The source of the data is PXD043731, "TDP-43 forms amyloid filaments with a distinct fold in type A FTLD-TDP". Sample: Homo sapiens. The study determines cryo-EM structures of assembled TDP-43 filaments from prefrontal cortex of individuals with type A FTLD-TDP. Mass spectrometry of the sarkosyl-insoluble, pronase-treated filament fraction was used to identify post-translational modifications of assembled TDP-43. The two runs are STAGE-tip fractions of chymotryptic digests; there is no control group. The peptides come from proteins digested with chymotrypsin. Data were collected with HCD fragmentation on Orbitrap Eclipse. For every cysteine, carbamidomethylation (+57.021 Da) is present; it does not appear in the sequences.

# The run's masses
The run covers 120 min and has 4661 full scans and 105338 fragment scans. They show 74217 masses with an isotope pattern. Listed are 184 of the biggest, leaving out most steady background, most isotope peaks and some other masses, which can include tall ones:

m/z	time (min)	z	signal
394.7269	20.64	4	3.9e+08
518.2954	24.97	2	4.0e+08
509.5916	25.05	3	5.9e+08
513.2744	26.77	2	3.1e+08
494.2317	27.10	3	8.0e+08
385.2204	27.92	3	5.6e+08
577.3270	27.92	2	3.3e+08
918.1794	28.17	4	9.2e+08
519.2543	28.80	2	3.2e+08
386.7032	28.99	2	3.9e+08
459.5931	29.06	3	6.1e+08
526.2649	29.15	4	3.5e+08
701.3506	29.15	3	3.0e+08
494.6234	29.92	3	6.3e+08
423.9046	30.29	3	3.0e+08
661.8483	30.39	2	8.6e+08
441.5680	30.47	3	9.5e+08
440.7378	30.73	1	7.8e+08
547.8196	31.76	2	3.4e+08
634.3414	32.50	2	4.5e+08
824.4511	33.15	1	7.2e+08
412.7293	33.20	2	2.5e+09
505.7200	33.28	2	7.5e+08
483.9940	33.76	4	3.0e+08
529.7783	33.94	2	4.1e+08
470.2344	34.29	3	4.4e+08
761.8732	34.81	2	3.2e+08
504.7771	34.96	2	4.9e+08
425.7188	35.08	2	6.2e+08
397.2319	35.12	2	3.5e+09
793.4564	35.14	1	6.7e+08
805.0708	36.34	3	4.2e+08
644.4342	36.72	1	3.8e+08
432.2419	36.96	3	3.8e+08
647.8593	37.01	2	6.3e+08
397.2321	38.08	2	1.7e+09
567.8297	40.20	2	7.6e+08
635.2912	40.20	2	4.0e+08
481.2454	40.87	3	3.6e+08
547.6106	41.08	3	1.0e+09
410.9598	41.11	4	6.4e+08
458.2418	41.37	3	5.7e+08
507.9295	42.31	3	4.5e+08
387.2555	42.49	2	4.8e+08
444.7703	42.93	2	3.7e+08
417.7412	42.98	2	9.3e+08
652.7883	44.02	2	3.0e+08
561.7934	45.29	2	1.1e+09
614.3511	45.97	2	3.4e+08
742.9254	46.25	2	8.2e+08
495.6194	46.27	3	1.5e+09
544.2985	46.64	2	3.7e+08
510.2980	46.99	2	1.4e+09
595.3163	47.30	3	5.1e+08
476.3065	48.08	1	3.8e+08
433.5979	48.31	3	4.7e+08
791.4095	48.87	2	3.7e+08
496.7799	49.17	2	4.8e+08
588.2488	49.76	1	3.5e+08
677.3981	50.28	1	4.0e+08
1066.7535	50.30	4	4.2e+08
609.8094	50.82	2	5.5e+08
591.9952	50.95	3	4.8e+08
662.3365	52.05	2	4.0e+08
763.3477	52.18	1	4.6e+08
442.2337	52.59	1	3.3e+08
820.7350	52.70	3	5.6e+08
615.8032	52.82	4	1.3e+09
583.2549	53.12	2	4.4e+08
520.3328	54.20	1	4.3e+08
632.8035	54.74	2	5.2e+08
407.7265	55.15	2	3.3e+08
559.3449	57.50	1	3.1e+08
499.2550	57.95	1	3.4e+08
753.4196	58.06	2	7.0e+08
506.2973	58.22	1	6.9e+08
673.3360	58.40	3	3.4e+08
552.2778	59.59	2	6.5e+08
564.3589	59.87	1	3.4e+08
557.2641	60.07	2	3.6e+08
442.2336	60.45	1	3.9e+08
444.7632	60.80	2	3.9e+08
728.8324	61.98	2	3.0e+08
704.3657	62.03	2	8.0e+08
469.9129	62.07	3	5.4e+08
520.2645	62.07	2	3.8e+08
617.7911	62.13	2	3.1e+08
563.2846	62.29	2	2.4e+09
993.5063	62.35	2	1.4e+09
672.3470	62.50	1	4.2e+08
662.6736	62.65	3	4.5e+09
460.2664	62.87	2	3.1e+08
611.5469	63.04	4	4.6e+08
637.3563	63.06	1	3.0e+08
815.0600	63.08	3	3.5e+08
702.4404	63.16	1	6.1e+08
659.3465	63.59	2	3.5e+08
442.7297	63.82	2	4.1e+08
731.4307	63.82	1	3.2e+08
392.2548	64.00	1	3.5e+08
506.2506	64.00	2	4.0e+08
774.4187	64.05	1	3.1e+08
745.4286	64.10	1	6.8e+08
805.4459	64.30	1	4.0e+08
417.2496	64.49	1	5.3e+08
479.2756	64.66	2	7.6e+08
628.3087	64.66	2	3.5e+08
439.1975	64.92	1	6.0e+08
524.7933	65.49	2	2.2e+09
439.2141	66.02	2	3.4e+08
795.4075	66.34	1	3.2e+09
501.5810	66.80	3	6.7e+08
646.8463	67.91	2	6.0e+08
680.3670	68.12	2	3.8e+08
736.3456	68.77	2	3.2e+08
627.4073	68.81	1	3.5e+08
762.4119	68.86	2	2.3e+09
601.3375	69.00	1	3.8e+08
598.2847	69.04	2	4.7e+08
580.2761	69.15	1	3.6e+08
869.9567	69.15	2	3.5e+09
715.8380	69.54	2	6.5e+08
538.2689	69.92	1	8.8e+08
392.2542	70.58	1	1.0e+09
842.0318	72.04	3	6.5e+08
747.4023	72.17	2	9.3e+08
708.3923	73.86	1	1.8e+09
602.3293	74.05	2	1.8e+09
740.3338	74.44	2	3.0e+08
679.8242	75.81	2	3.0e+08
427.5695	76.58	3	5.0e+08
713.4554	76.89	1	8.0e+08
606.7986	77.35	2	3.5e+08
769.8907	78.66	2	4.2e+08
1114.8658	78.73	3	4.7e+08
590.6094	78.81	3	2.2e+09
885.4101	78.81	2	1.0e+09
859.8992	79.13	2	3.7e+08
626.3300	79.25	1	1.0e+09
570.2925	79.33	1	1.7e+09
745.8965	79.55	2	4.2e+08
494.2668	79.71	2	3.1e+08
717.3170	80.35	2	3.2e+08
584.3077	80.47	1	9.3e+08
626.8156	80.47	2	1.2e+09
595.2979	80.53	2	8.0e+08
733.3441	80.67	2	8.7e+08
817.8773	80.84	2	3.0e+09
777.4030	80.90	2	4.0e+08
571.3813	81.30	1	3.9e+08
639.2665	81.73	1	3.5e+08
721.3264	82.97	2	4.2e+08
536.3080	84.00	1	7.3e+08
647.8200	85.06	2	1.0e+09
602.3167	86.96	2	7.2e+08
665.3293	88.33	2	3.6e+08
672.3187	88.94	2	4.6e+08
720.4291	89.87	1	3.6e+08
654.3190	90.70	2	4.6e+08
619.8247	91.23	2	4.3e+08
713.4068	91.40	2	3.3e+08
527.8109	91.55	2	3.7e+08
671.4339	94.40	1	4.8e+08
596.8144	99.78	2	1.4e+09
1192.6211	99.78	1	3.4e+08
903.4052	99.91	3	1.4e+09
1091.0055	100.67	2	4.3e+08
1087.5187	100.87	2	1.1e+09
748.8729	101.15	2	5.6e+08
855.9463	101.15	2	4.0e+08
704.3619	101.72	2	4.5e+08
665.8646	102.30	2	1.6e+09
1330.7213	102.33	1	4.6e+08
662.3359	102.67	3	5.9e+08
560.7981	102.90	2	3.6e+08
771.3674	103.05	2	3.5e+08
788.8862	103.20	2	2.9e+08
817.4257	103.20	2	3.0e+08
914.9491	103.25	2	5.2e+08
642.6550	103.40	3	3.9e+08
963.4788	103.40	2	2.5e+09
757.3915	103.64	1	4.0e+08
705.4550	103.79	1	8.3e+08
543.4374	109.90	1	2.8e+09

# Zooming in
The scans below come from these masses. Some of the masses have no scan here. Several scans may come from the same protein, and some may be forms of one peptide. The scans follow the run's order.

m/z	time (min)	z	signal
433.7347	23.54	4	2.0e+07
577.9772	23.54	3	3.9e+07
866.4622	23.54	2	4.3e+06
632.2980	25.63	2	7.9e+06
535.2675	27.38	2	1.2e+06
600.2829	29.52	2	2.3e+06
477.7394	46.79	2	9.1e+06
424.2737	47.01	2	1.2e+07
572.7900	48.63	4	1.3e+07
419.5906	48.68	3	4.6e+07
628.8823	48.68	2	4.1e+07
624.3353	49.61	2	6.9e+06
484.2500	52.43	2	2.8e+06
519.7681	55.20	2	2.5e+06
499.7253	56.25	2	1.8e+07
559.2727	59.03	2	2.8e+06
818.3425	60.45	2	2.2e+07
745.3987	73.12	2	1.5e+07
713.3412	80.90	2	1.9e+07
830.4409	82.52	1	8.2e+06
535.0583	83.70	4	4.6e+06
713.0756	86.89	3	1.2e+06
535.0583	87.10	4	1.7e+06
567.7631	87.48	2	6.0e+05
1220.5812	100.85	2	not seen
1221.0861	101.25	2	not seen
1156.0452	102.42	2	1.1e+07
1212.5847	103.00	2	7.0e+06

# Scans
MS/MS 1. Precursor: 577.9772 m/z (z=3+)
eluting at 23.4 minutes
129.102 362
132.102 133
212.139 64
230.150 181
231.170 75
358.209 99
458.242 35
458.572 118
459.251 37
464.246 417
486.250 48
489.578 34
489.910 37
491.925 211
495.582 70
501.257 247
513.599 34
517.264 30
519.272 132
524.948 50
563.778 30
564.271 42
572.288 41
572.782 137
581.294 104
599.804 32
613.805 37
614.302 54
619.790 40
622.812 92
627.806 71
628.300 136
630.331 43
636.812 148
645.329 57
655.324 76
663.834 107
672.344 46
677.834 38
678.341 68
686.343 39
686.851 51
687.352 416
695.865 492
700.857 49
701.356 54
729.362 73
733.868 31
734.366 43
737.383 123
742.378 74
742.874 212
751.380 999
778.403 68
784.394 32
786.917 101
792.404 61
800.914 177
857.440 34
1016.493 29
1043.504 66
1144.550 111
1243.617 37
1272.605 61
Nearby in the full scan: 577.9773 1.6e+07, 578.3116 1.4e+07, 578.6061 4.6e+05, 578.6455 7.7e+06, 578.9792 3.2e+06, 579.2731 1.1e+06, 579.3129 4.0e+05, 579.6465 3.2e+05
Sequence: TKQTGEKGRICNQVL
Estimated probability: 0.99
From: Succinate--CoA ligase [ADP-forming] subunit beta, mitochondrial (SUCLA2, Q9P2R7)
Peaks accounted for:
- 132.102: y1
- 212.139: b2-H2O
- 230.150: b2
- 231.170: y2
- 358.209: b3
- 628.300: b6-NH3
- 630.331: b11 2+
- 678.341: b12-H2O 2+
- 687.352: b12 2+
- 729.362: y6-NH3
- 742.378: b13-H2O 2+
- 742.874: b13-NH3 2+
- 751.380: b13 2+
- 792.404: b14-NH3 2+
- 800.914: b14 2+

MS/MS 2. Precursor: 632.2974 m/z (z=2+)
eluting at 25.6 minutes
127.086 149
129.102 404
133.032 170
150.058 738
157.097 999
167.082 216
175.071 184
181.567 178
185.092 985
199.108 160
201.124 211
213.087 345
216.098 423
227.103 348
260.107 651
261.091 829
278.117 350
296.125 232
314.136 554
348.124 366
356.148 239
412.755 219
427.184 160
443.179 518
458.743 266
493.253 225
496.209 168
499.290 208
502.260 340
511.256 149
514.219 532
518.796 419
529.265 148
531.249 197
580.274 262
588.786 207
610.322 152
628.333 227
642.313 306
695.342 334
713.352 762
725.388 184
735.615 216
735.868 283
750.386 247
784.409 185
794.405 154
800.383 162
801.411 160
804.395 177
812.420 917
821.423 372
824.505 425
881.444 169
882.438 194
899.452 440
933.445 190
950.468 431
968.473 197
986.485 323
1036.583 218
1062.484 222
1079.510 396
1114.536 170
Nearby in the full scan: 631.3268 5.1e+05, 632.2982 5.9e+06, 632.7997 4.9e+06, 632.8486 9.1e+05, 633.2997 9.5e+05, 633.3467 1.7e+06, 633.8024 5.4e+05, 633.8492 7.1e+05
Sequence: SPEEAKAVSSQM
Estimated probability: 0.99
From: Succinate--CoA ligase [ADP-forming] subunit beta, mitochondrial (SUCLA2, Q9P2R7)
Peaks accounted for:
- 150.058: y1
- 157.097: a2
- 167.082: b2-H2O
- 175.071: internal SS
- 185.092: b2
- 199.108: internal PE-CO
- 216.098: internal SQ
- 227.103: internal PE
- 260.107: y2-H2O
- 261.091: y2-NH3
- 278.117: y2
- 296.125: b3-H2O
- 314.136: b3
- 348.124: y3-NH3
- 356.148: internal PEE
- 427.184: internal PEEA
- 443.179: b4
- 496.209: b5-H2O
- 514.219: b5
- 531.249: y10-H2O 2+
- 580.274: y11-NH3 2+
- 588.786: y11 2+
- 642.313: b6
- 695.342: b7-H2O
- 713.352: b7
- 750.386: y7
- 794.405: b8-H2O
- 804.395: y8-NH3
- 812.420: b8
- 821.423: y8
- 881.444: b9-H2O
- 899.452: b9
- 933.445: y9-NH3
- 950.468: y9
- 968.473: b10-H2O
- 986.485: b10
- 1062.484: y10-NH3
- 1079.510: y10
- 1114.536: b11

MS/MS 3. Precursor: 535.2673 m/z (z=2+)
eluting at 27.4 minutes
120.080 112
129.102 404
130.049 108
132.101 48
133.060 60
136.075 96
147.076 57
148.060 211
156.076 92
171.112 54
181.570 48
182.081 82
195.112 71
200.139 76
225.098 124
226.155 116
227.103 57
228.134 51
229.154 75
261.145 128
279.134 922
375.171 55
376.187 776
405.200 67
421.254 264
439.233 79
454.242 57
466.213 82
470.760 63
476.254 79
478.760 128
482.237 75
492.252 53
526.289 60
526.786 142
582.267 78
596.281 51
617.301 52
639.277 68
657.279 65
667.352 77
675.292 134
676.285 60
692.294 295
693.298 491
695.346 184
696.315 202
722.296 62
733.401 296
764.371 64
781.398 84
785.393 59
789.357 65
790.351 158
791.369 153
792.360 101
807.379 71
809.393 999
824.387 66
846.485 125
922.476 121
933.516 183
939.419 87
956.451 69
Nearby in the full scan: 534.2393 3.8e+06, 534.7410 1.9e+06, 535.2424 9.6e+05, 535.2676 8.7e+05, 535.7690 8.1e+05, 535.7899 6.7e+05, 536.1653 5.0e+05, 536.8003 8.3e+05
Sequence: IGSSHGGVNIE
Estimated probability: 0.99
From: Succinate--CoA ligase [ADP-forming] subunit beta, mitochondrial (SUCLA2, Q9P2R7)
Peaks accounted for:
- 130.049: y1-H2O
- 148.060: y1
- 171.112: b2
- 261.145: y2
- 405.200: b9 2+
- 454.242: a5
- 482.237: b5
- 596.281: b7
- 667.352: a8
- 695.346: b8
- 781.398: a9
- 792.360: b9-NH3
- 809.393: b9
- 922.476: b10
- 939.419: y10-NH3
- 956.451: y10

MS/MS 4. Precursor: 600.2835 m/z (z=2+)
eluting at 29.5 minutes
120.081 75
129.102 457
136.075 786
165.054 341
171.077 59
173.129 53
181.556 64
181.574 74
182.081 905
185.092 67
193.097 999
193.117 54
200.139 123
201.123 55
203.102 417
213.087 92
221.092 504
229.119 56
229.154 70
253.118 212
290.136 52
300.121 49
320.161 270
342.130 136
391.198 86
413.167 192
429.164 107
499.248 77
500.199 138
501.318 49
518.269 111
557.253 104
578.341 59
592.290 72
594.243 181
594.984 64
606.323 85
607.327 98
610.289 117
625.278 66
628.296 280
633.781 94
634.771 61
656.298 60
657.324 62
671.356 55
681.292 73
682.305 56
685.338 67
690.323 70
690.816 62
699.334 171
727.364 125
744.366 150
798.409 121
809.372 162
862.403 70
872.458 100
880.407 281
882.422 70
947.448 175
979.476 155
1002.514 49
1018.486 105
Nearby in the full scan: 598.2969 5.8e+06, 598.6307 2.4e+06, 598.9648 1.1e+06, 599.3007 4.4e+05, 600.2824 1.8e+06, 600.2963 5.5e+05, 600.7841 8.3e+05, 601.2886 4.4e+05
Sequence: GYVAKSPDEAY
Estimated probability: 0.99
From: Succinate--CoA ligase [ADP-forming] subunit beta, mitochondrial (SUCLA2, Q9P2R7)
Peaks accounted for:
- 136.075: immonium Y
- 182.081: y1
- 185.092: internal SP
- 193.097: a2
- 200.139: internal AK
- 213.087: internal PD
- 221.092: b2
- 253.118: y2
- 300.121: internal SPD
- 320.161: b3
- 342.130: internal PDE
- 391.198: b4
- 413.167: internal PDEA
- 429.164: internal SPDE
- 594.243: y5
- 606.323: b6
- 809.372: y7
- 862.403: y8-H2O
- 880.407: y8
- 947.448: b9
- 979.476: y9
- 1018.486: b10

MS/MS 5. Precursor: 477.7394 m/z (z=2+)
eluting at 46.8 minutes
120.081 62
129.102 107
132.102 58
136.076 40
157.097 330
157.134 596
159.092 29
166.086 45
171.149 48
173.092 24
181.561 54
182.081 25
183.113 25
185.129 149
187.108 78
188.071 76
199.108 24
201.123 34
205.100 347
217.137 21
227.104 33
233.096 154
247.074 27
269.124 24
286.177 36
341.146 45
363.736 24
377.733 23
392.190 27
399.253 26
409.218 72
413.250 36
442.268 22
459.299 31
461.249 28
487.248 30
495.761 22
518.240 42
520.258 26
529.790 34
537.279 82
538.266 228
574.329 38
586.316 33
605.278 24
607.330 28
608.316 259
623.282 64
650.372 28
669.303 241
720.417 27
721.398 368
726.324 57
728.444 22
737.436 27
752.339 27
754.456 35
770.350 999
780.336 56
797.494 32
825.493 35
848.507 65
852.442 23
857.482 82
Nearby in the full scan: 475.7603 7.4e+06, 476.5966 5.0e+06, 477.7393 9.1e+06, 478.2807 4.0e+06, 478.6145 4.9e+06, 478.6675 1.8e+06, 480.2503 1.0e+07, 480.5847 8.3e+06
Sequence: AITMERSF
Estimated probability: 0.99
From: Succinate--CoA ligase [ADP-forming] subunit beta, mitochondrial (SUCLA2, Q9P2R7)
Peaks accounted for:
- 120.081: immonium F
- 157.134: a2
- 166.086: y1
- 185.129: b2
- 205.100: internal TM-CO
- 233.096: internal TM
- 286.177: b3
- 392.190: y3-NH3
- 409.218: y3
- 518.240: internal TMER
- 538.266: y4
- 669.303: y5
- 752.339: y6-H2O
- 770.350: y6

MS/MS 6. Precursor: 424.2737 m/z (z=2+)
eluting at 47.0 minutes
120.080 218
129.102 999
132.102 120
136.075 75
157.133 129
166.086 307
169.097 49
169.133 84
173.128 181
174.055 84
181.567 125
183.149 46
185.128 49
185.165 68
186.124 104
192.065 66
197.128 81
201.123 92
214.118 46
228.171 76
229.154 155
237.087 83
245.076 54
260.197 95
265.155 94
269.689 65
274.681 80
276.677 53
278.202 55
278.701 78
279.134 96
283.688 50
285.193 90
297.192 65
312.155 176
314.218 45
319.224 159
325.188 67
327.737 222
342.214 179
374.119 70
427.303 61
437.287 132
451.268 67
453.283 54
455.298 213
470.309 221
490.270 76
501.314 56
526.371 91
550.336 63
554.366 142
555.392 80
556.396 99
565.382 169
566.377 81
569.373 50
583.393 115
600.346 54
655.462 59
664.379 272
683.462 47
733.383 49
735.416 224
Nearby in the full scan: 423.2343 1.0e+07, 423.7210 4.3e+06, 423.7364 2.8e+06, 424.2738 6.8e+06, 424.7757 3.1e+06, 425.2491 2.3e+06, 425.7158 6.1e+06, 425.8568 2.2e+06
Sequence: KGGVKIVF
Estimated probability: 0.99
From: Succinate--CoA ligase [ADP-forming] subunit beta, mitochondrial (SUCLA2, Q9P2R7)
Peaks accounted for:
- 120.080: immonium F
- 166.086: y1
- 169.097: b2-NH3
- 186.124: b2
- 214.118: internal GGV
- 265.155: y2
- 283.688: b6-NH3 2+
- 285.193: internal GVK
- 314.218: a4
- 325.188: b4-NH3
- 342.214: b4
- 453.283: b5-NH3
- 470.309: b5
- 565.382: b6-H2O
- 583.393: b6

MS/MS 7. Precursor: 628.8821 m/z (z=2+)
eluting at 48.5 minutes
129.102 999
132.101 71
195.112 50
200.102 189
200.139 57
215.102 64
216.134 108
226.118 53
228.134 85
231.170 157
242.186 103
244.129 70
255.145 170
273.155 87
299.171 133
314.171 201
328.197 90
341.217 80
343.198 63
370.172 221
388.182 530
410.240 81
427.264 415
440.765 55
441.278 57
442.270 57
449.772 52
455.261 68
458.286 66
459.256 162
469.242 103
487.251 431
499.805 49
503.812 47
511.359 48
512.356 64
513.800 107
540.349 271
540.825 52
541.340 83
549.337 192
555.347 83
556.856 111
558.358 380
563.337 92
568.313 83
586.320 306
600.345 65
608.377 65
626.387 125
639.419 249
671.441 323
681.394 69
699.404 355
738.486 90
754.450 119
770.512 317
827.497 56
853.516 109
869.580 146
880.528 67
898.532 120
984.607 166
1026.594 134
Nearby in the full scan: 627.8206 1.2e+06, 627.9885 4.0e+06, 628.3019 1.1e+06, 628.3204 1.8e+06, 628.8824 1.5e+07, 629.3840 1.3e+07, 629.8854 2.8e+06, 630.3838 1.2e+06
Sequence: GSKDVVIKAQVL
Estimated probability: 0.99
From: Succinate--CoA ligase [ADP-forming] subunit beta, mitochondrial (SUCLA2, Q9P2R7)
Peaks accounted for:
- 132.101: y1
- 200.102: internal AQ
- 200.139: internal KA
- 215.102: internal DV
- 216.134: internal SK
- 228.134: internal QV
- 231.170: y2
- 242.186: internal IK
- 244.129: internal KD
- 255.145: b3-H2O
- 273.155: b3
- 299.171: internal AQV
- 314.171: internal DVV
- 328.197: internal KAQ
- 341.217: y3-H2O
- 343.198: internal KDV
- 370.172: b4-H2O
- 388.182: b4
- 427.264: internal KAQV
- 440.765: b9-H2O 2+
- 449.772: b9 2+
- 459.256: a5
- 469.242: b5-H2O
- 487.251: b5
- 513.800: b10 2+
- 556.856: y10 2+
- 558.358: y5
- 563.337: b11 2+
- 568.313: b6-H2O
- 586.320: b6
- 671.441: y6
- 681.394: b7-H2O
- 699.404: b7
- 770.512: y7
- 827.497: b8
- 869.580: y8
- 880.528: b9-H2O
- 898.532: b9
- 984.607: y9
- 1026.594: b10

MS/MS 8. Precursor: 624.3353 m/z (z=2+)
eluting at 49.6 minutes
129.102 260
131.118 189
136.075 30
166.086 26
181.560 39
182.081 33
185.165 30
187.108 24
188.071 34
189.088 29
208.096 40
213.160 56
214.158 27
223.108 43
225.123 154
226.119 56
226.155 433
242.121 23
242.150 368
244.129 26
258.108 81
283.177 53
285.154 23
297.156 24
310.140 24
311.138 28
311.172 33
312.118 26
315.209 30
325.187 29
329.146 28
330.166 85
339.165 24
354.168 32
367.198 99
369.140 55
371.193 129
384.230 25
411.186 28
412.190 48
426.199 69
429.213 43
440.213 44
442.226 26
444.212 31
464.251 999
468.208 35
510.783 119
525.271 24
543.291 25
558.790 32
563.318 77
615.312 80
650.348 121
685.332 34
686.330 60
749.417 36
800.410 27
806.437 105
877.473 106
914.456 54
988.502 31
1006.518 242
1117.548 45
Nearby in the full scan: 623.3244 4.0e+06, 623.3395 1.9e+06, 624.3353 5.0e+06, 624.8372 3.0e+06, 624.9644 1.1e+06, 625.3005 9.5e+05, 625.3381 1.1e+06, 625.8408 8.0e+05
Sequence: LQEAGVSVPKGY
Estimated probability: 0.99
From: Succinate--CoA ligase [ADP-forming] subunit beta, mitochondrial (SUCLA2, Q9P2R7)
Peaks accounted for:
- 136.075: immonium Y
- 182.081: y1
- 187.108: internal VS
- 214.158: a2
- 225.123: b2-NH3
- 226.119: internal GVS-H2O
- 226.155: internal PK
- 242.150: b2
- 244.129: internal GVS
- 258.108: internal QE
- 283.177: internal PKG
- 329.146: internal QEA
- 354.168: b3-NH3
- 367.198: y3
- 371.193: b3
- 442.226: b4
- 464.251: y4
- 558.790: y11-H2O 2+
- 563.318: y5
- 650.348: y6
- 749.417: y7
- 806.437: y8
- 877.473: y9
- 988.502: y10-H2O
- 1006.518: y10
- 1117.548: y11-NH3

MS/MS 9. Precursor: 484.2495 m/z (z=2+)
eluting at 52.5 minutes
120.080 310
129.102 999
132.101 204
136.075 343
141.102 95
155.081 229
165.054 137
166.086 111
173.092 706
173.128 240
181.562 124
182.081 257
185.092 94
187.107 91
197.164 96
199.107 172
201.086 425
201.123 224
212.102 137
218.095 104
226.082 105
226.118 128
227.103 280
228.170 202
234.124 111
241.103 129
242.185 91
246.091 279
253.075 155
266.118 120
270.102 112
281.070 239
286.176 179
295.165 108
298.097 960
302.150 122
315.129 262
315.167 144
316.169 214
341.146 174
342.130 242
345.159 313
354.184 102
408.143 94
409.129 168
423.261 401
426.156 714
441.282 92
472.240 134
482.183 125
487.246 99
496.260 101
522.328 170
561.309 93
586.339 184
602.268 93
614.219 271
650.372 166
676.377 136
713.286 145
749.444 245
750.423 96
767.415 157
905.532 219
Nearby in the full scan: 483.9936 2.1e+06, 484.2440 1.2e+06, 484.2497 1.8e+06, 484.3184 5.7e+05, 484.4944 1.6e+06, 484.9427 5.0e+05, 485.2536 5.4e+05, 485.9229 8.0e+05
Sequence: AENMVKLY
Estimated probability: 0.99
From: Succinate--CoA ligase [ADP-forming] subunit beta, mitochondrial (SUCLA2, Q9P2R7)
Peaks accounted for:
- 136.075: immonium Y
- 173.092: a2
- 182.081: y1
- 201.086: b2
- 295.165: y2
- 315.129: b3
- 345.159: internal NMV
- 423.261: y3
- 522.328: y4
- 767.415: y6

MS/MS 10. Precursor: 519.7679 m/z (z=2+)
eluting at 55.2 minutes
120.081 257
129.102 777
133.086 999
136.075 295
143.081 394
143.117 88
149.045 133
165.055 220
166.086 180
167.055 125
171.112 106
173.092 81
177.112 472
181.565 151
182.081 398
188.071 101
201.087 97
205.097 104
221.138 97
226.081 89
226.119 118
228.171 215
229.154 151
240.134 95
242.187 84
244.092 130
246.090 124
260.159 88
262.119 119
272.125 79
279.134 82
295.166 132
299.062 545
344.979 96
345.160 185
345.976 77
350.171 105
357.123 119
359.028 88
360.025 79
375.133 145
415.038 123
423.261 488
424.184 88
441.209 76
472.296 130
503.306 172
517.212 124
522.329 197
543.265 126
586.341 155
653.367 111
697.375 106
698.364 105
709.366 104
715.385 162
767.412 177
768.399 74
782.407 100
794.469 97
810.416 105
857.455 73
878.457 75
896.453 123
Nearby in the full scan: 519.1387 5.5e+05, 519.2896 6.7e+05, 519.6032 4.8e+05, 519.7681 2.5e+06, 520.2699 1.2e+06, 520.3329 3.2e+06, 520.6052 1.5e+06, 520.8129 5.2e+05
Compared with scan 9, the neutral mass is about 71.04 Da heavier. Shared peaks include that scan's y1, y2, y3, y4 and y6. Shifted by that mass: scan 9's b2 to 272.125 (b3 here).
Sequence: AAENMVKLY
Estimated probability: 0.99
From: Succinate--CoA ligase [ADP-forming] subunit beta, mitochondrial (SUCLA2, Q9P2R7)
Peaks accounted for:
- 136.075: immonium Y
- 143.081: b2
- 182.081: y1
- 272.125: b3
- 295.166: y2
- 345.160: internal NMV
- 357.123: internal ENM-H2O
- 375.133: internal ENM
- 423.261: y3
- 472.296: internal MVKL
- 517.212: b5
- 522.329: y4
- 653.367: y5
- 767.412: y6
- 857.455: b8
- 896.453: y7

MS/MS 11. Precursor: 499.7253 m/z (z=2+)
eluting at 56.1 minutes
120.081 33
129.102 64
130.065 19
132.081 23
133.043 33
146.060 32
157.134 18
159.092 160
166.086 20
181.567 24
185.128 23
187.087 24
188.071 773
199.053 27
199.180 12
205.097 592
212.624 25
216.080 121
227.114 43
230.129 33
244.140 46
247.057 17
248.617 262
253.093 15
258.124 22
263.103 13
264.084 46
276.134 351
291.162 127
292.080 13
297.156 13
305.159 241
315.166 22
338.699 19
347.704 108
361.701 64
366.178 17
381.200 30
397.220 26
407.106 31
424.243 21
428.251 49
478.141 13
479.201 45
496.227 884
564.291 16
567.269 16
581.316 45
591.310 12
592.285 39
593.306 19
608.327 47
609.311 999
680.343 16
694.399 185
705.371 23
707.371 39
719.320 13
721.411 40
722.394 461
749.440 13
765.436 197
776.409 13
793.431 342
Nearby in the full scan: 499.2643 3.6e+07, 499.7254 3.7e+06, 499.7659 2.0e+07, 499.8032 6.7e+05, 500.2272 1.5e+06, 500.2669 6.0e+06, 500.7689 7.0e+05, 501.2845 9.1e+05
Sequence: CMDAKINF
Estimated probability: 0.90
From: Succinate--CoA ligase [ADP-forming] subunit beta, mitochondrial (SUCLA2, Q9P2R7)
Peaks accounted for:
- 120.081: immonium F
- 133.043: a1
- 166.086: y1
- 263.103: y2-NH3
- 264.084: a2
- 292.080: b2
- 407.106: b3
- 478.141: b4
- 707.371: y6
- 719.320: b6

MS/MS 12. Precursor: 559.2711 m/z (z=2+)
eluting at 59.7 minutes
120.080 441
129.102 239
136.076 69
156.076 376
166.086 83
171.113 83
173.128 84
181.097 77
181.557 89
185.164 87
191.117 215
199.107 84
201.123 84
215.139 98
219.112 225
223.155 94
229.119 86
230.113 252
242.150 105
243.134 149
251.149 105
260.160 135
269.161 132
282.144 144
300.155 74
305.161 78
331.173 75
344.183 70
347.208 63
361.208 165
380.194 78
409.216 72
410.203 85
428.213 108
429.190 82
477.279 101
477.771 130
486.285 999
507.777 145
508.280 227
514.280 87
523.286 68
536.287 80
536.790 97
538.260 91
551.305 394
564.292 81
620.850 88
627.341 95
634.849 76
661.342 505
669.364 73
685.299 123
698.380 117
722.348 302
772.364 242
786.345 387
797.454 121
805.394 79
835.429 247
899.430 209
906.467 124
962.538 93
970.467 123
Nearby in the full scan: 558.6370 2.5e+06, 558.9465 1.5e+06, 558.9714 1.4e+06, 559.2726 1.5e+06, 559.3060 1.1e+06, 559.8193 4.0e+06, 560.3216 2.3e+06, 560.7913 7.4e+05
Against scan 5, this peptide measures about 163.06 Da heavier. Recurring here: scan 5's y1, y3 and y4.
Sequence: FAITM[Oxidation]ERSF
Estimated probability: 0.99
From: Succinate--CoA ligase [ADP-forming] subunit beta, mitochondrial (SUCLA2, Q9P2R7)
Peaks accounted for:
- 120.080: immonium F
- 166.086: y1
- 191.117: a2
- 219.112: b2
- 409.216: y3
- 538.260: y4
- 685.299: y5
- 722.348: y6-CH4SO
- 786.345: y6
- 835.429: y7-CH4SO
- 899.430: y7
- 906.467: y8-CH4SO
- 970.467: y8

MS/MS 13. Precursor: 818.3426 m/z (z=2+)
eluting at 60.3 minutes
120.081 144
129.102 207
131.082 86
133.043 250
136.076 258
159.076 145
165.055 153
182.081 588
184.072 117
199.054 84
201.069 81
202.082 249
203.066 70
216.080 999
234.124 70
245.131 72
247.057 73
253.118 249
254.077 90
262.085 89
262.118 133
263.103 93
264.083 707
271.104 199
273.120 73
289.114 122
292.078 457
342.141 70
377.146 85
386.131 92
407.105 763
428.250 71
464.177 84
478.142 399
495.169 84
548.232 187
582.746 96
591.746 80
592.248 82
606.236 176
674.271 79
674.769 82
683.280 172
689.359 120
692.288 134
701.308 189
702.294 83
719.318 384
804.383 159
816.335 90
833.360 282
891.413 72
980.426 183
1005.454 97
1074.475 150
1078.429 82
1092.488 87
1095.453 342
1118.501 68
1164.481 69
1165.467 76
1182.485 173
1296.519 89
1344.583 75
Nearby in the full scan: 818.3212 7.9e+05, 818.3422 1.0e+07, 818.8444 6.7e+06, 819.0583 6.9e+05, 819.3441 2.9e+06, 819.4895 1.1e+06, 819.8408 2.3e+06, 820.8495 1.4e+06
Compared with scan 11, the neutral mass is about 637.23 Da heavier. The peaks in common include that scan's b2, b3, b4 and b6. Shifted by that mass: scan 11's y6 to 1344.583 (y12 here).
Sequence: CMDAKINFDSNSAY
Estimated probability: 0.99
From: Succinate--CoA ligase [ADP-forming] subunit beta, mitochondrial (SUCLA2, Q9P2R7)
Peaks accounted for:
- 120.081: immonium F
- 131.082: internal SA-CO
- 133.043: a1
- 136.076: immonium Y
- 159.076: internal SA
- 182.081: y1
- 184.072: internal SN-H2O
- 202.082: internal SN
- 203.066: internal DS
- 234.124: internal NF-CO
- 253.118: y2
- 262.118: internal NF
- 263.103: internal FD
- 264.083: a2
- 271.104: internal SNS-H2O
- 273.120: internal NSA
- 289.114: internal SNS
- 292.078: b2
- 377.146: internal NFD
- 407.105: b3
- 428.250: internal DAKI
- 464.177: internal NFDS
- 478.142: b4
- 548.232: b9 2+
- 582.746: b10-H2O 2+
- 591.746: b10 2+
- 592.248: b10 2+ isotope
- 606.236: b5
- 683.280: b12-H2O 2+
- 692.288: b12 2+
- 701.308: b6-H2O
- 702.294: b6-NH3
- 719.318: b6
- 816.335: b7-NH3
- 833.360: b7
- 980.426: b8
- 1078.429: b9-NH3
- 1095.453: b9
- 1164.481: b10-H2O
- 1165.467: b10-NH3
- 1182.485: b10
- 1296.519: b11
- 1344.583: y12

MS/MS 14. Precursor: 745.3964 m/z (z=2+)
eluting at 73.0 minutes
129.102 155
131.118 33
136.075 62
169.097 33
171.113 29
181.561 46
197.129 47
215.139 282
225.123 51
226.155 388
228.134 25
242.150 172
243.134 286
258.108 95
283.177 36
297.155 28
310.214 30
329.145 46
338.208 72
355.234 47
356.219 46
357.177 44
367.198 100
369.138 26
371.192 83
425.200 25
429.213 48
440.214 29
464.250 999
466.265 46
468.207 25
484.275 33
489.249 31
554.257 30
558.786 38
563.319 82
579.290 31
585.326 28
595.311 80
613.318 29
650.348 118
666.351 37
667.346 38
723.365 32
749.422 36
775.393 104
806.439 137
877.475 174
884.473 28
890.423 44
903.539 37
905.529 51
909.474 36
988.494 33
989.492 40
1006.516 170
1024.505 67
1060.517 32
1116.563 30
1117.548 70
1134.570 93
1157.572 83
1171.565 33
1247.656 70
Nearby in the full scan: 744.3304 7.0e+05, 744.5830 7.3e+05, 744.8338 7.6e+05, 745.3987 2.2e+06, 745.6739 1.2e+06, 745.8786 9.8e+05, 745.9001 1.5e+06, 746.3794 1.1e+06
Against scan 8, the neutral mass is about 242.12 Da heavier. Shared peaks include scan 8's y3, y4, y5, y6, y7, y8, y9 and y10. Moved by the same mass: scan 8's b2 to 484.275 (b4 here), b3 to 613.318 (b5 here).
Sequence: ELLQEAGVSVPKGY
Estimated probability: 0.99
From: Succinate--CoA ligase [ADP-forming] subunit beta, mitochondrial (SUCLA2, Q9P2R7)
Peaks accounted for:
- 136.075: immonium Y
- 197.129: internal VP
- 215.139: a2
- 225.123: b2-H2O
- 226.155: internal PK
- 228.134: internal AGV
- 242.150: internal LQ
- 243.134: b2
- 258.108: internal QE
- 283.177: internal PKG
- 329.145: internal QEA
- 338.208: b3-H2O
- 355.234: internal LLQ
- 356.219: b3
- 357.177: internal EAGV
- 367.198: y3
- 371.192: internal LQE
- 464.250: y4
- 466.265: b4-H2O
- 484.275: b4
- 558.786: y11-H2O 2+
- 563.319: y5
- 585.326: a5
- 595.311: b5-H2O
- 613.318: b5
- 650.348: y6
- 666.351: b6-H2O
- 723.365: b7-H2O
- 749.422: y7
- 806.439: y8
- 877.475: y9
- 909.474: b9-H2O
- 989.492: y10-NH3
- 1006.516: y10
- 1116.563: y11-H2O
- 1117.548: y11-NH3
- 1134.570: y11
- 1247.656: y12

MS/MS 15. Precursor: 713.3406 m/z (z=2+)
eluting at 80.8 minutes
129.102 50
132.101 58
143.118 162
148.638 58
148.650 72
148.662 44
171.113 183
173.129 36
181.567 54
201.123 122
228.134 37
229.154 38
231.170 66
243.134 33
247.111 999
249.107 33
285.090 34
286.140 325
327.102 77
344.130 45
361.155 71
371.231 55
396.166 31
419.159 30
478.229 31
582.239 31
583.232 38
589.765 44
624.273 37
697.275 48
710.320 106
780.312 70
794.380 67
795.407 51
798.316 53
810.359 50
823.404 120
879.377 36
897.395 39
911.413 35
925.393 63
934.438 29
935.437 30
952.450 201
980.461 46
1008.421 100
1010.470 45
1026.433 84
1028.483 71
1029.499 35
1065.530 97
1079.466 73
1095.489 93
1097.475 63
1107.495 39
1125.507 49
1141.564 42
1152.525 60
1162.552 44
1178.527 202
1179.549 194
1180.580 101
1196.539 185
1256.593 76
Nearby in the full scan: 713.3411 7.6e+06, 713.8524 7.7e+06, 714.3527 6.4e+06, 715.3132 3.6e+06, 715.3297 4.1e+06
Sequence: KYDATMIEINPM
Estimated probability: 0.99
From: Succinate--CoA ligase [ADP-forming] subunit beta, mitochondrial (SUCLA2, Q9P2R7)
Peaks accounted for:
- 247.111: y2
- 344.130: y3-NH3
- 361.155: y3
- 419.159: internal DATM
- 478.229: b4
- 710.320: b6
- 795.407: a7
- 823.404: b7
- 934.438: b8-H2O
- 935.437: b8-H2O isotope
- 952.450: b8
- 1065.530: b9
- 1162.552: b10-NH3

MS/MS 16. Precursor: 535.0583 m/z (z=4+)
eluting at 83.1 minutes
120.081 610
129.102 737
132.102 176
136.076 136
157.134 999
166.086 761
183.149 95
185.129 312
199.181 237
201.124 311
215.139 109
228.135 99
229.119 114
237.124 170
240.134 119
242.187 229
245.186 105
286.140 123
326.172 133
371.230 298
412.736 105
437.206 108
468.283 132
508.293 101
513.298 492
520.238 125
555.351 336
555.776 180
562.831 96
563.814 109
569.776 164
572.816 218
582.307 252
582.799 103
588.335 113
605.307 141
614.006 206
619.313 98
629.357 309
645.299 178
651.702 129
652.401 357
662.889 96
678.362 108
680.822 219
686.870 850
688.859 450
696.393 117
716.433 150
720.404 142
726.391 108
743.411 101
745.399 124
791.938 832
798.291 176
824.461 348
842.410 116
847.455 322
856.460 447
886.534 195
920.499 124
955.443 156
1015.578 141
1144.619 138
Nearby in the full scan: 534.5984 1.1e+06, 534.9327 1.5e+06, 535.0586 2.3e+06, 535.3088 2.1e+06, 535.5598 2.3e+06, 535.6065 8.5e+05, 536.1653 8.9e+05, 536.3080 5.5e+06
Sequence: AIIKEPIDIEEGIKKEQAL
Estimated probability: 0.99
From: Succinate--CoA ligase [ADP-forming] subunit beta, mitochondrial (SUCLA2, Q9P2R7)
Peaks accounted for:
- 132.102: y1
- 157.134: a2
- 185.129: b2
- 201.124: internal ID-CO
- 229.119: internal ID
- 242.187: internal IK
- 326.172: internal PID
- 371.230: internal IKE
- 468.283: internal IKEP
- 508.293: y9 2+
- 555.351: b5
- 563.814: y10-H2O 2+
- 572.816: y10 2+
- 588.335: y5
- 614.006: y16 3+
- 629.357: y11 2+
- 651.702: y17 3+
- 652.401: b6
- 678.362: y12-NH3 2+
- 686.870: y12 2+
- 716.433: y6
- 743.411: y13 2+
- 791.938: y14 2+
- 847.455: y15-H2O 2+
- 856.460: y15 2+
- 886.534: y8
- 920.499: y16 2+
- 1015.578: y9
- 1144.619: y10

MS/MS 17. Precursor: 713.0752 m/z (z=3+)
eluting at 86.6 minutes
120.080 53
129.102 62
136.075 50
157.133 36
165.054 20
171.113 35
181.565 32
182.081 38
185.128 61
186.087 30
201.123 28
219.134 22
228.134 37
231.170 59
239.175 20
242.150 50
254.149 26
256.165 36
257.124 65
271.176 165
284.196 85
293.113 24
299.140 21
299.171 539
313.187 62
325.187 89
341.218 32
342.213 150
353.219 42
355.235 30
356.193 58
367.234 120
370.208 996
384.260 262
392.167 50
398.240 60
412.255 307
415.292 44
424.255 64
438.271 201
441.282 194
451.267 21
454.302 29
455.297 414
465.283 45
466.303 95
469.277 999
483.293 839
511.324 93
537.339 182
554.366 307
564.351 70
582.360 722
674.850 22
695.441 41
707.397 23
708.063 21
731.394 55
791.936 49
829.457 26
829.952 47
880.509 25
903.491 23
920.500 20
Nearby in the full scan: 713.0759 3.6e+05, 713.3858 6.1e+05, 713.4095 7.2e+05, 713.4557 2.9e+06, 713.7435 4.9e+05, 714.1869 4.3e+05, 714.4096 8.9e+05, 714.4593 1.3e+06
Sequence: AIIKEPIDIEEGIKKEQAL
Estimated probability: 0.45
From: Succinate--CoA ligase [ADP-forming] subunit beta, mitochondrial (SUCLA2, Q9P2R7), if the peptide is right
Peaks accounted for:
- 157.133: a2
- 185.128: b2
- 313.187: y3-H2O
- 537.339: b5-H2O
- 707.397: parent-NH3 3+
- 791.936: y14 2+
- 880.509: b8
- 920.500: y16 2+

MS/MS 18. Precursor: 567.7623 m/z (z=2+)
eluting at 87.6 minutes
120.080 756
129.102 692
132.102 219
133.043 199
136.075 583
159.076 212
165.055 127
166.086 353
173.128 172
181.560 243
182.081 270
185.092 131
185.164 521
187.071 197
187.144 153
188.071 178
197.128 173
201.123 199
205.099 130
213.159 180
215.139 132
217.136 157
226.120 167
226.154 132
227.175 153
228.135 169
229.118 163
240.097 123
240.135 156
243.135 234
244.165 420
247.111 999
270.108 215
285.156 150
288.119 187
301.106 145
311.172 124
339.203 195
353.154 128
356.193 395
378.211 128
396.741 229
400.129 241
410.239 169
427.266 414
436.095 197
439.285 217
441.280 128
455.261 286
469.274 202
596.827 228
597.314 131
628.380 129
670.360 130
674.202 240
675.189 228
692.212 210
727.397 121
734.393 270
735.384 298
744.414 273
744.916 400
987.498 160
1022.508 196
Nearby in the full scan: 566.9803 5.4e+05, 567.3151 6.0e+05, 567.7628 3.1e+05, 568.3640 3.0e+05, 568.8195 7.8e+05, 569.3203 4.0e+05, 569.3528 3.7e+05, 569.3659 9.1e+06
Sequence: no peptide assigned

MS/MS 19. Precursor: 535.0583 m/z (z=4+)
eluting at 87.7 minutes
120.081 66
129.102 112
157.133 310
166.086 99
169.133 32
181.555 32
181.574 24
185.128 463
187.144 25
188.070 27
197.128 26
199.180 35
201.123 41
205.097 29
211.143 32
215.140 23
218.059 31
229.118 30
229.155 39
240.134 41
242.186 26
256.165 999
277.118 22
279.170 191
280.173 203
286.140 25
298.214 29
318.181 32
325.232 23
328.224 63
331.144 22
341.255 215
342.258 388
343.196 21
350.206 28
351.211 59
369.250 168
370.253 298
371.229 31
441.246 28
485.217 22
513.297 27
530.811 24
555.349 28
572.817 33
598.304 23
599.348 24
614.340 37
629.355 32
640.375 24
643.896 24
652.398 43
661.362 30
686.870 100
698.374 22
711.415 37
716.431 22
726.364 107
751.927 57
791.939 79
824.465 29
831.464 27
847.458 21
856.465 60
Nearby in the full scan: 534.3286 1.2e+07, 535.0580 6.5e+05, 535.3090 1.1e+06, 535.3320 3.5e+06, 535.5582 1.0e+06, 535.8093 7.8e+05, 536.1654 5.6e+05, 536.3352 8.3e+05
The same precursor as scan 16, but 5 min later. The peaks in common include that scan's b5, b6, y6, y10 2+, y11 2+, y12 2+, y14 2+ and y15 2+.
Sequence: AIIKEPIDIEEGIKKEQAL
Estimated probability: 0.99
From: Succinate--CoA ligase [ADP-forming] subunit beta, mitochondrial (SUCLA2, Q9P2R7)
Peaks accounted for:
- 157.133: a2
- 185.128: b2
- 298.214: b3
- 350.206: y6-NH3 2+
- 371.229: internal IKE
- 555.349: b5
- 572.817: y10 2+
- 629.355: y11 2+
- 652.398: b6
- 686.870: y12 2+
- 716.431: y6
- 791.939: y14 2+
- 847.458: y15-H2O 2+
- 856.465: y15 2+

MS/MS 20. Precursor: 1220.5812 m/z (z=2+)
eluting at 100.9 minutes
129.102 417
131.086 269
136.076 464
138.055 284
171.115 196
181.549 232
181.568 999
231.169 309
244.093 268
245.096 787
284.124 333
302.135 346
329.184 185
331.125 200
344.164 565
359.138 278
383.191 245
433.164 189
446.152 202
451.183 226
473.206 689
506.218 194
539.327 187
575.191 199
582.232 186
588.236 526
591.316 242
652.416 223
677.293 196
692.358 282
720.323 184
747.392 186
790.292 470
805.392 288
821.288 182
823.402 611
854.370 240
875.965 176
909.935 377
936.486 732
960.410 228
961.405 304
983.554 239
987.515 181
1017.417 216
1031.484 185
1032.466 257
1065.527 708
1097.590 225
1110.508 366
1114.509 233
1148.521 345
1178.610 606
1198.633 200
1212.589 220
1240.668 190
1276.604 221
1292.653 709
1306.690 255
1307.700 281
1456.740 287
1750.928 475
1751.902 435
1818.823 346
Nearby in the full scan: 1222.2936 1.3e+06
Sequence: LKYDATMIEINPM[Oxidation]VEDSDGAVL
Estimated probability: 0.90
From: Succinate--CoA ligase [ADP-forming] subunit beta, mitochondrial (SUCLA2, Q9P2R7)
Peaks accounted for:
- 136.076: immonium Y
- 231.169: y2
- 244.093: internal DGA
- 331.125: internal SDGA
- 344.164: internal PM[Oxidation]V
- 359.138: internal NPM[Oxidation]
- 451.183: internal YDAT
- 473.206: internal PM[Oxidation]VE
- 588.236: internal PM[Oxidation]VED
- 591.316: b5
- 692.358: b6
- 805.392: b7-H2O
- 823.402: b7
- 936.486: b8
- 1032.466: b18-H2O 2+
- 1065.527: b9
- 1148.521: y11
- 1178.610: b10
- 1292.653: b11

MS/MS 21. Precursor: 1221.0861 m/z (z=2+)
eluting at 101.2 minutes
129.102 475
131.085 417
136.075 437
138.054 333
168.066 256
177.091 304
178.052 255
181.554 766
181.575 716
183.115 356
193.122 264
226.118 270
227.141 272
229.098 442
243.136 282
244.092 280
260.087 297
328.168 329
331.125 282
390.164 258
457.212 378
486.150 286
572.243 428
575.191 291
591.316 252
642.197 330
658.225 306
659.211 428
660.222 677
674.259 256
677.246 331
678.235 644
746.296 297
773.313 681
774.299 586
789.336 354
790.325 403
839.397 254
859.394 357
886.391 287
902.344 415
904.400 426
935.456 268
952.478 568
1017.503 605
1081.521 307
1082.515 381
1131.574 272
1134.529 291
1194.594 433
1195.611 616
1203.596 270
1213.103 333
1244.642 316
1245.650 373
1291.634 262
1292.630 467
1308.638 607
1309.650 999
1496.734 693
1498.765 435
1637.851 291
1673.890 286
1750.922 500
Sequence: LKYDATM[Oxidation]IEINPMVEDSDGAVL at M+1
Estimated probability: 0.90
From: Succinate--CoA ligase [ADP-forming] subunit beta, mitochondrial (SUCLA2, Q9P2R7)
Peaks accounted for:
- 136.075: immonium Y
- 591.316: b5
- 839.397: b7
- 935.456: b8-NH3
- 952.478: b8
- 1081.521: b9
- 1082.515: b9 isotope
- 1194.594: b10
- 1244.642: b11-CH4SO
- 1245.650: b11-CH4SO isotope
- 1291.634: b11-NH3
- 1292.630: b11-NH3 isotope
- 1308.638: b11
- 1309.650: b11 isotope

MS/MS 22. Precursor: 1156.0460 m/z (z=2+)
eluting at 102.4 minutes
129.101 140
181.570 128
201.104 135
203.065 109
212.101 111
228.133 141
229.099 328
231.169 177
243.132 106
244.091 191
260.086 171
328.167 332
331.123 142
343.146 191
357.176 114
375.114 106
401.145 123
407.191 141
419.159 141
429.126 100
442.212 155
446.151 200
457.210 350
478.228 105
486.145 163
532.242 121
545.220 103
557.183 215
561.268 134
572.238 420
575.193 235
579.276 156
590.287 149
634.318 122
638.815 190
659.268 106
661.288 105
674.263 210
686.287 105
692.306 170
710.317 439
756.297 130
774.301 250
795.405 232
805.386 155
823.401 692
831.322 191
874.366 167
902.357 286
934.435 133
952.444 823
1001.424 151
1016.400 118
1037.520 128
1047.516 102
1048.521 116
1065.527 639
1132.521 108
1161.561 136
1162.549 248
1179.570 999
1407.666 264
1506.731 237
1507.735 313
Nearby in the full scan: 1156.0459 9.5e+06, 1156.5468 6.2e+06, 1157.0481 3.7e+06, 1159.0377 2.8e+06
Compared with scan 15, the neutral mass is about 885.41 Da heavier. Recurring here: that scan's b4, b6, b7, b8 and b9. Moved by the same mass: that scan's y2 to 1132.521 (y11 here).
Sequence: KYDATMIEINPMVEDSDGAVL
Estimated probability: 0.99
From: Succinate--CoA ligase [ADP-forming] subunit beta, mitochondrial (SUCLA2, Q9P2R7)
Peaks accounted for:
- 201.104: internal PM-CO
- 203.065: internal DS
- 212.101: internal NP
- 228.133: internal IN
- 229.099: internal PM
- 231.169: y2
- 243.132: internal IE
- 244.091: internal DGA
- 260.086: internal SDG
- 328.167: internal PMV
- 331.123: internal SDGA
- 343.146: internal NPM
- 357.176: internal EIN
- 375.114: internal DSDG
- 407.191: b3
- 419.159: internal DATM
- 442.212: internal NPMV
- 457.210: internal PMVE
- 478.228: b4
- 561.268: b5-H2O
- 572.238: internal PMVED
- 579.276: b5
- 590.287: b10 2+
- 638.815: b11 2+
- 659.268: internal PMVEDS
- 692.306: b6-H2O
- 710.317: b6
- 795.405: a7
- 805.386: b7-H2O
- 823.401: b7
- 934.435: b8-H2O
- 952.444: b8
- 1047.516: b9-H2O
- 1048.521: b9-H2O isotope
- 1065.527: b9
- 1132.521: y11
- 1161.561: b10-H2O
- 1162.549: b10-NH3
- 1179.570: b10
- 1407.666: b12
- 1506.731: b13
- 1507.735: b13 isotope

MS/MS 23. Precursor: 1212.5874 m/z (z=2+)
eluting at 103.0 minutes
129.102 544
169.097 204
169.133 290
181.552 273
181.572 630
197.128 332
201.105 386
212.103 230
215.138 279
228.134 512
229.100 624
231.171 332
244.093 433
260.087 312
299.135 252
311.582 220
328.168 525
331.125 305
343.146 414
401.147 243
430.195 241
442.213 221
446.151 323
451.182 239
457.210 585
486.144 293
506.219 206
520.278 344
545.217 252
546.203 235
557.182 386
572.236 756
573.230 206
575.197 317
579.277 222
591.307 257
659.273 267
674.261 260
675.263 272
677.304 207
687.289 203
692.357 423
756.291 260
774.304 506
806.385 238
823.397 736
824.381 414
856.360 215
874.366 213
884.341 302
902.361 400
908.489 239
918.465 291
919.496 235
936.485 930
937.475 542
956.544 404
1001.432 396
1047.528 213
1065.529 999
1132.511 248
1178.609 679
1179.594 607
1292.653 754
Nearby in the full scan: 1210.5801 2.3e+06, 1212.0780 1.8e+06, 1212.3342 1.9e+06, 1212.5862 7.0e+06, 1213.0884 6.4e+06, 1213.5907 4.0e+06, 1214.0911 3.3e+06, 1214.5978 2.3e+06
Against scan 20, the neutral mass is about 15.99 Da lighter. Shared peaks include scan 20's b5, b6, b7, b8, b9, b10, b11 and y2. Shifted by that mass: scan 20's y11 to 1132.511.
Sequence: LKYDATMIEINPMVEDSDGAVL
Estimated probability: 0.90
From: Succinate--CoA ligase [ADP-forming] subunit beta, mitochondrial (SUCLA2, Q9P2R7)
Peaks accounted for:
- 228.134: internal GAV
- 231.171: y2
- 244.093: internal DGA
- 260.087: internal SDG
- 328.168: internal PMV
- 331.125: internal SDGA
- 442.213: internal NPMV
- 451.182: internal YDAT
- 457.210: internal PMVE
- 520.278: b4
- 572.236: internal PMVED
- 591.307: b5
- 659.273: internal PMVEDS
- 692.357: b6
- 806.385: b7-NH3
- 823.397: b7
- 908.489: a8
- 918.465: b8-H2O
- 936.485: b8
- 1047.528: b9-H2O
- 1065.529: b9
- 1132.511: y11
- 1178.609: b10
- 1292.653: b11

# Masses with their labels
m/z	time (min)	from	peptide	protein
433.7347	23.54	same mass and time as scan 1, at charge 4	TKQTGEKGRICNQVL	SUCLA2
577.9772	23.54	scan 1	TKQTGEKGRICNQVL	SUCLA2
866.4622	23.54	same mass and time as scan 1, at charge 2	TKQTGEKGRICNQVL	SUCLA2
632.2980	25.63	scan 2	SPEEAKAVSSQM	SUCLA2
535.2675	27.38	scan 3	IGSSHGGVNIE	SUCLA2
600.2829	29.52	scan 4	GYVAKSPDEAY	SUCLA2
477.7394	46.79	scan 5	AITMERSF	SUCLA2
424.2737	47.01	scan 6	KGGVKIVF	SUCLA2
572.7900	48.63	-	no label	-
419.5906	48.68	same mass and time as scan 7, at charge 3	GSKDVVIKAQVL	SUCLA2
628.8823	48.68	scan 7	GSKDVVIKAQVL	SUCLA2
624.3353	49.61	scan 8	LQEAGVSVPKGY	SUCLA2
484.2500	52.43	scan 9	AENMVKLY	SUCLA2
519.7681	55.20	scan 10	AAENMVKLY	SUCLA2
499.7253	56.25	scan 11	CMDAKINF	SUCLA2
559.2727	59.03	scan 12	FAITM[Oxidation]ERSF	SUCLA2
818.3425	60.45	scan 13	CMDAKINFDSNSAY	SUCLA2
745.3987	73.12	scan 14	ELLQEAGVSVPKGY	SUCLA2
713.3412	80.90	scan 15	KYDATMIEINPM	SUCLA2
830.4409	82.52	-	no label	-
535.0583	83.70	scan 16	AIIKEPIDIEEGIKKEQAL	SUCLA2
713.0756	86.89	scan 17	AIIKEPIDIEEGIKKEQAL (only a guess)	SUCLA2, if the peptide is right
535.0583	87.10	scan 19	AIIKEPIDIEEGIKKEQAL	SUCLA2
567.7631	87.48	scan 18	no label	-
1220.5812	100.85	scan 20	LKYDATMIEINPM[Oxidation]VEDSDGAVL	SUCLA2
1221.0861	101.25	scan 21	LKYDATM[Oxidation]IEINPMVEDSDGAVL at M+1	SUCLA2
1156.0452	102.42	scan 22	KYDATMIEINPMVEDSDGAVL	SUCLA2
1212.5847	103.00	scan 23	LKYDATMIEINPMVEDSDGAVL	SUCLA2

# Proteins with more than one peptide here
- Scans 1, 2, 3, 4, 5, 6, 7, 8, 9, 10, 11, 12, 13, 14, 15, 16, 19, 20, 21, 22 and 23: 18 peptides of Succinate--CoA ligase [ADP-forming] subunit beta, mitochondrial (SUCLA2, Q9P2R7). These scans cover residues 62-84, 91-102, 116-135, 142-156, 169-177, 183-193, 202-220, 236-244 and 248-283 of its 463 residues. Scan 17 may belong here too.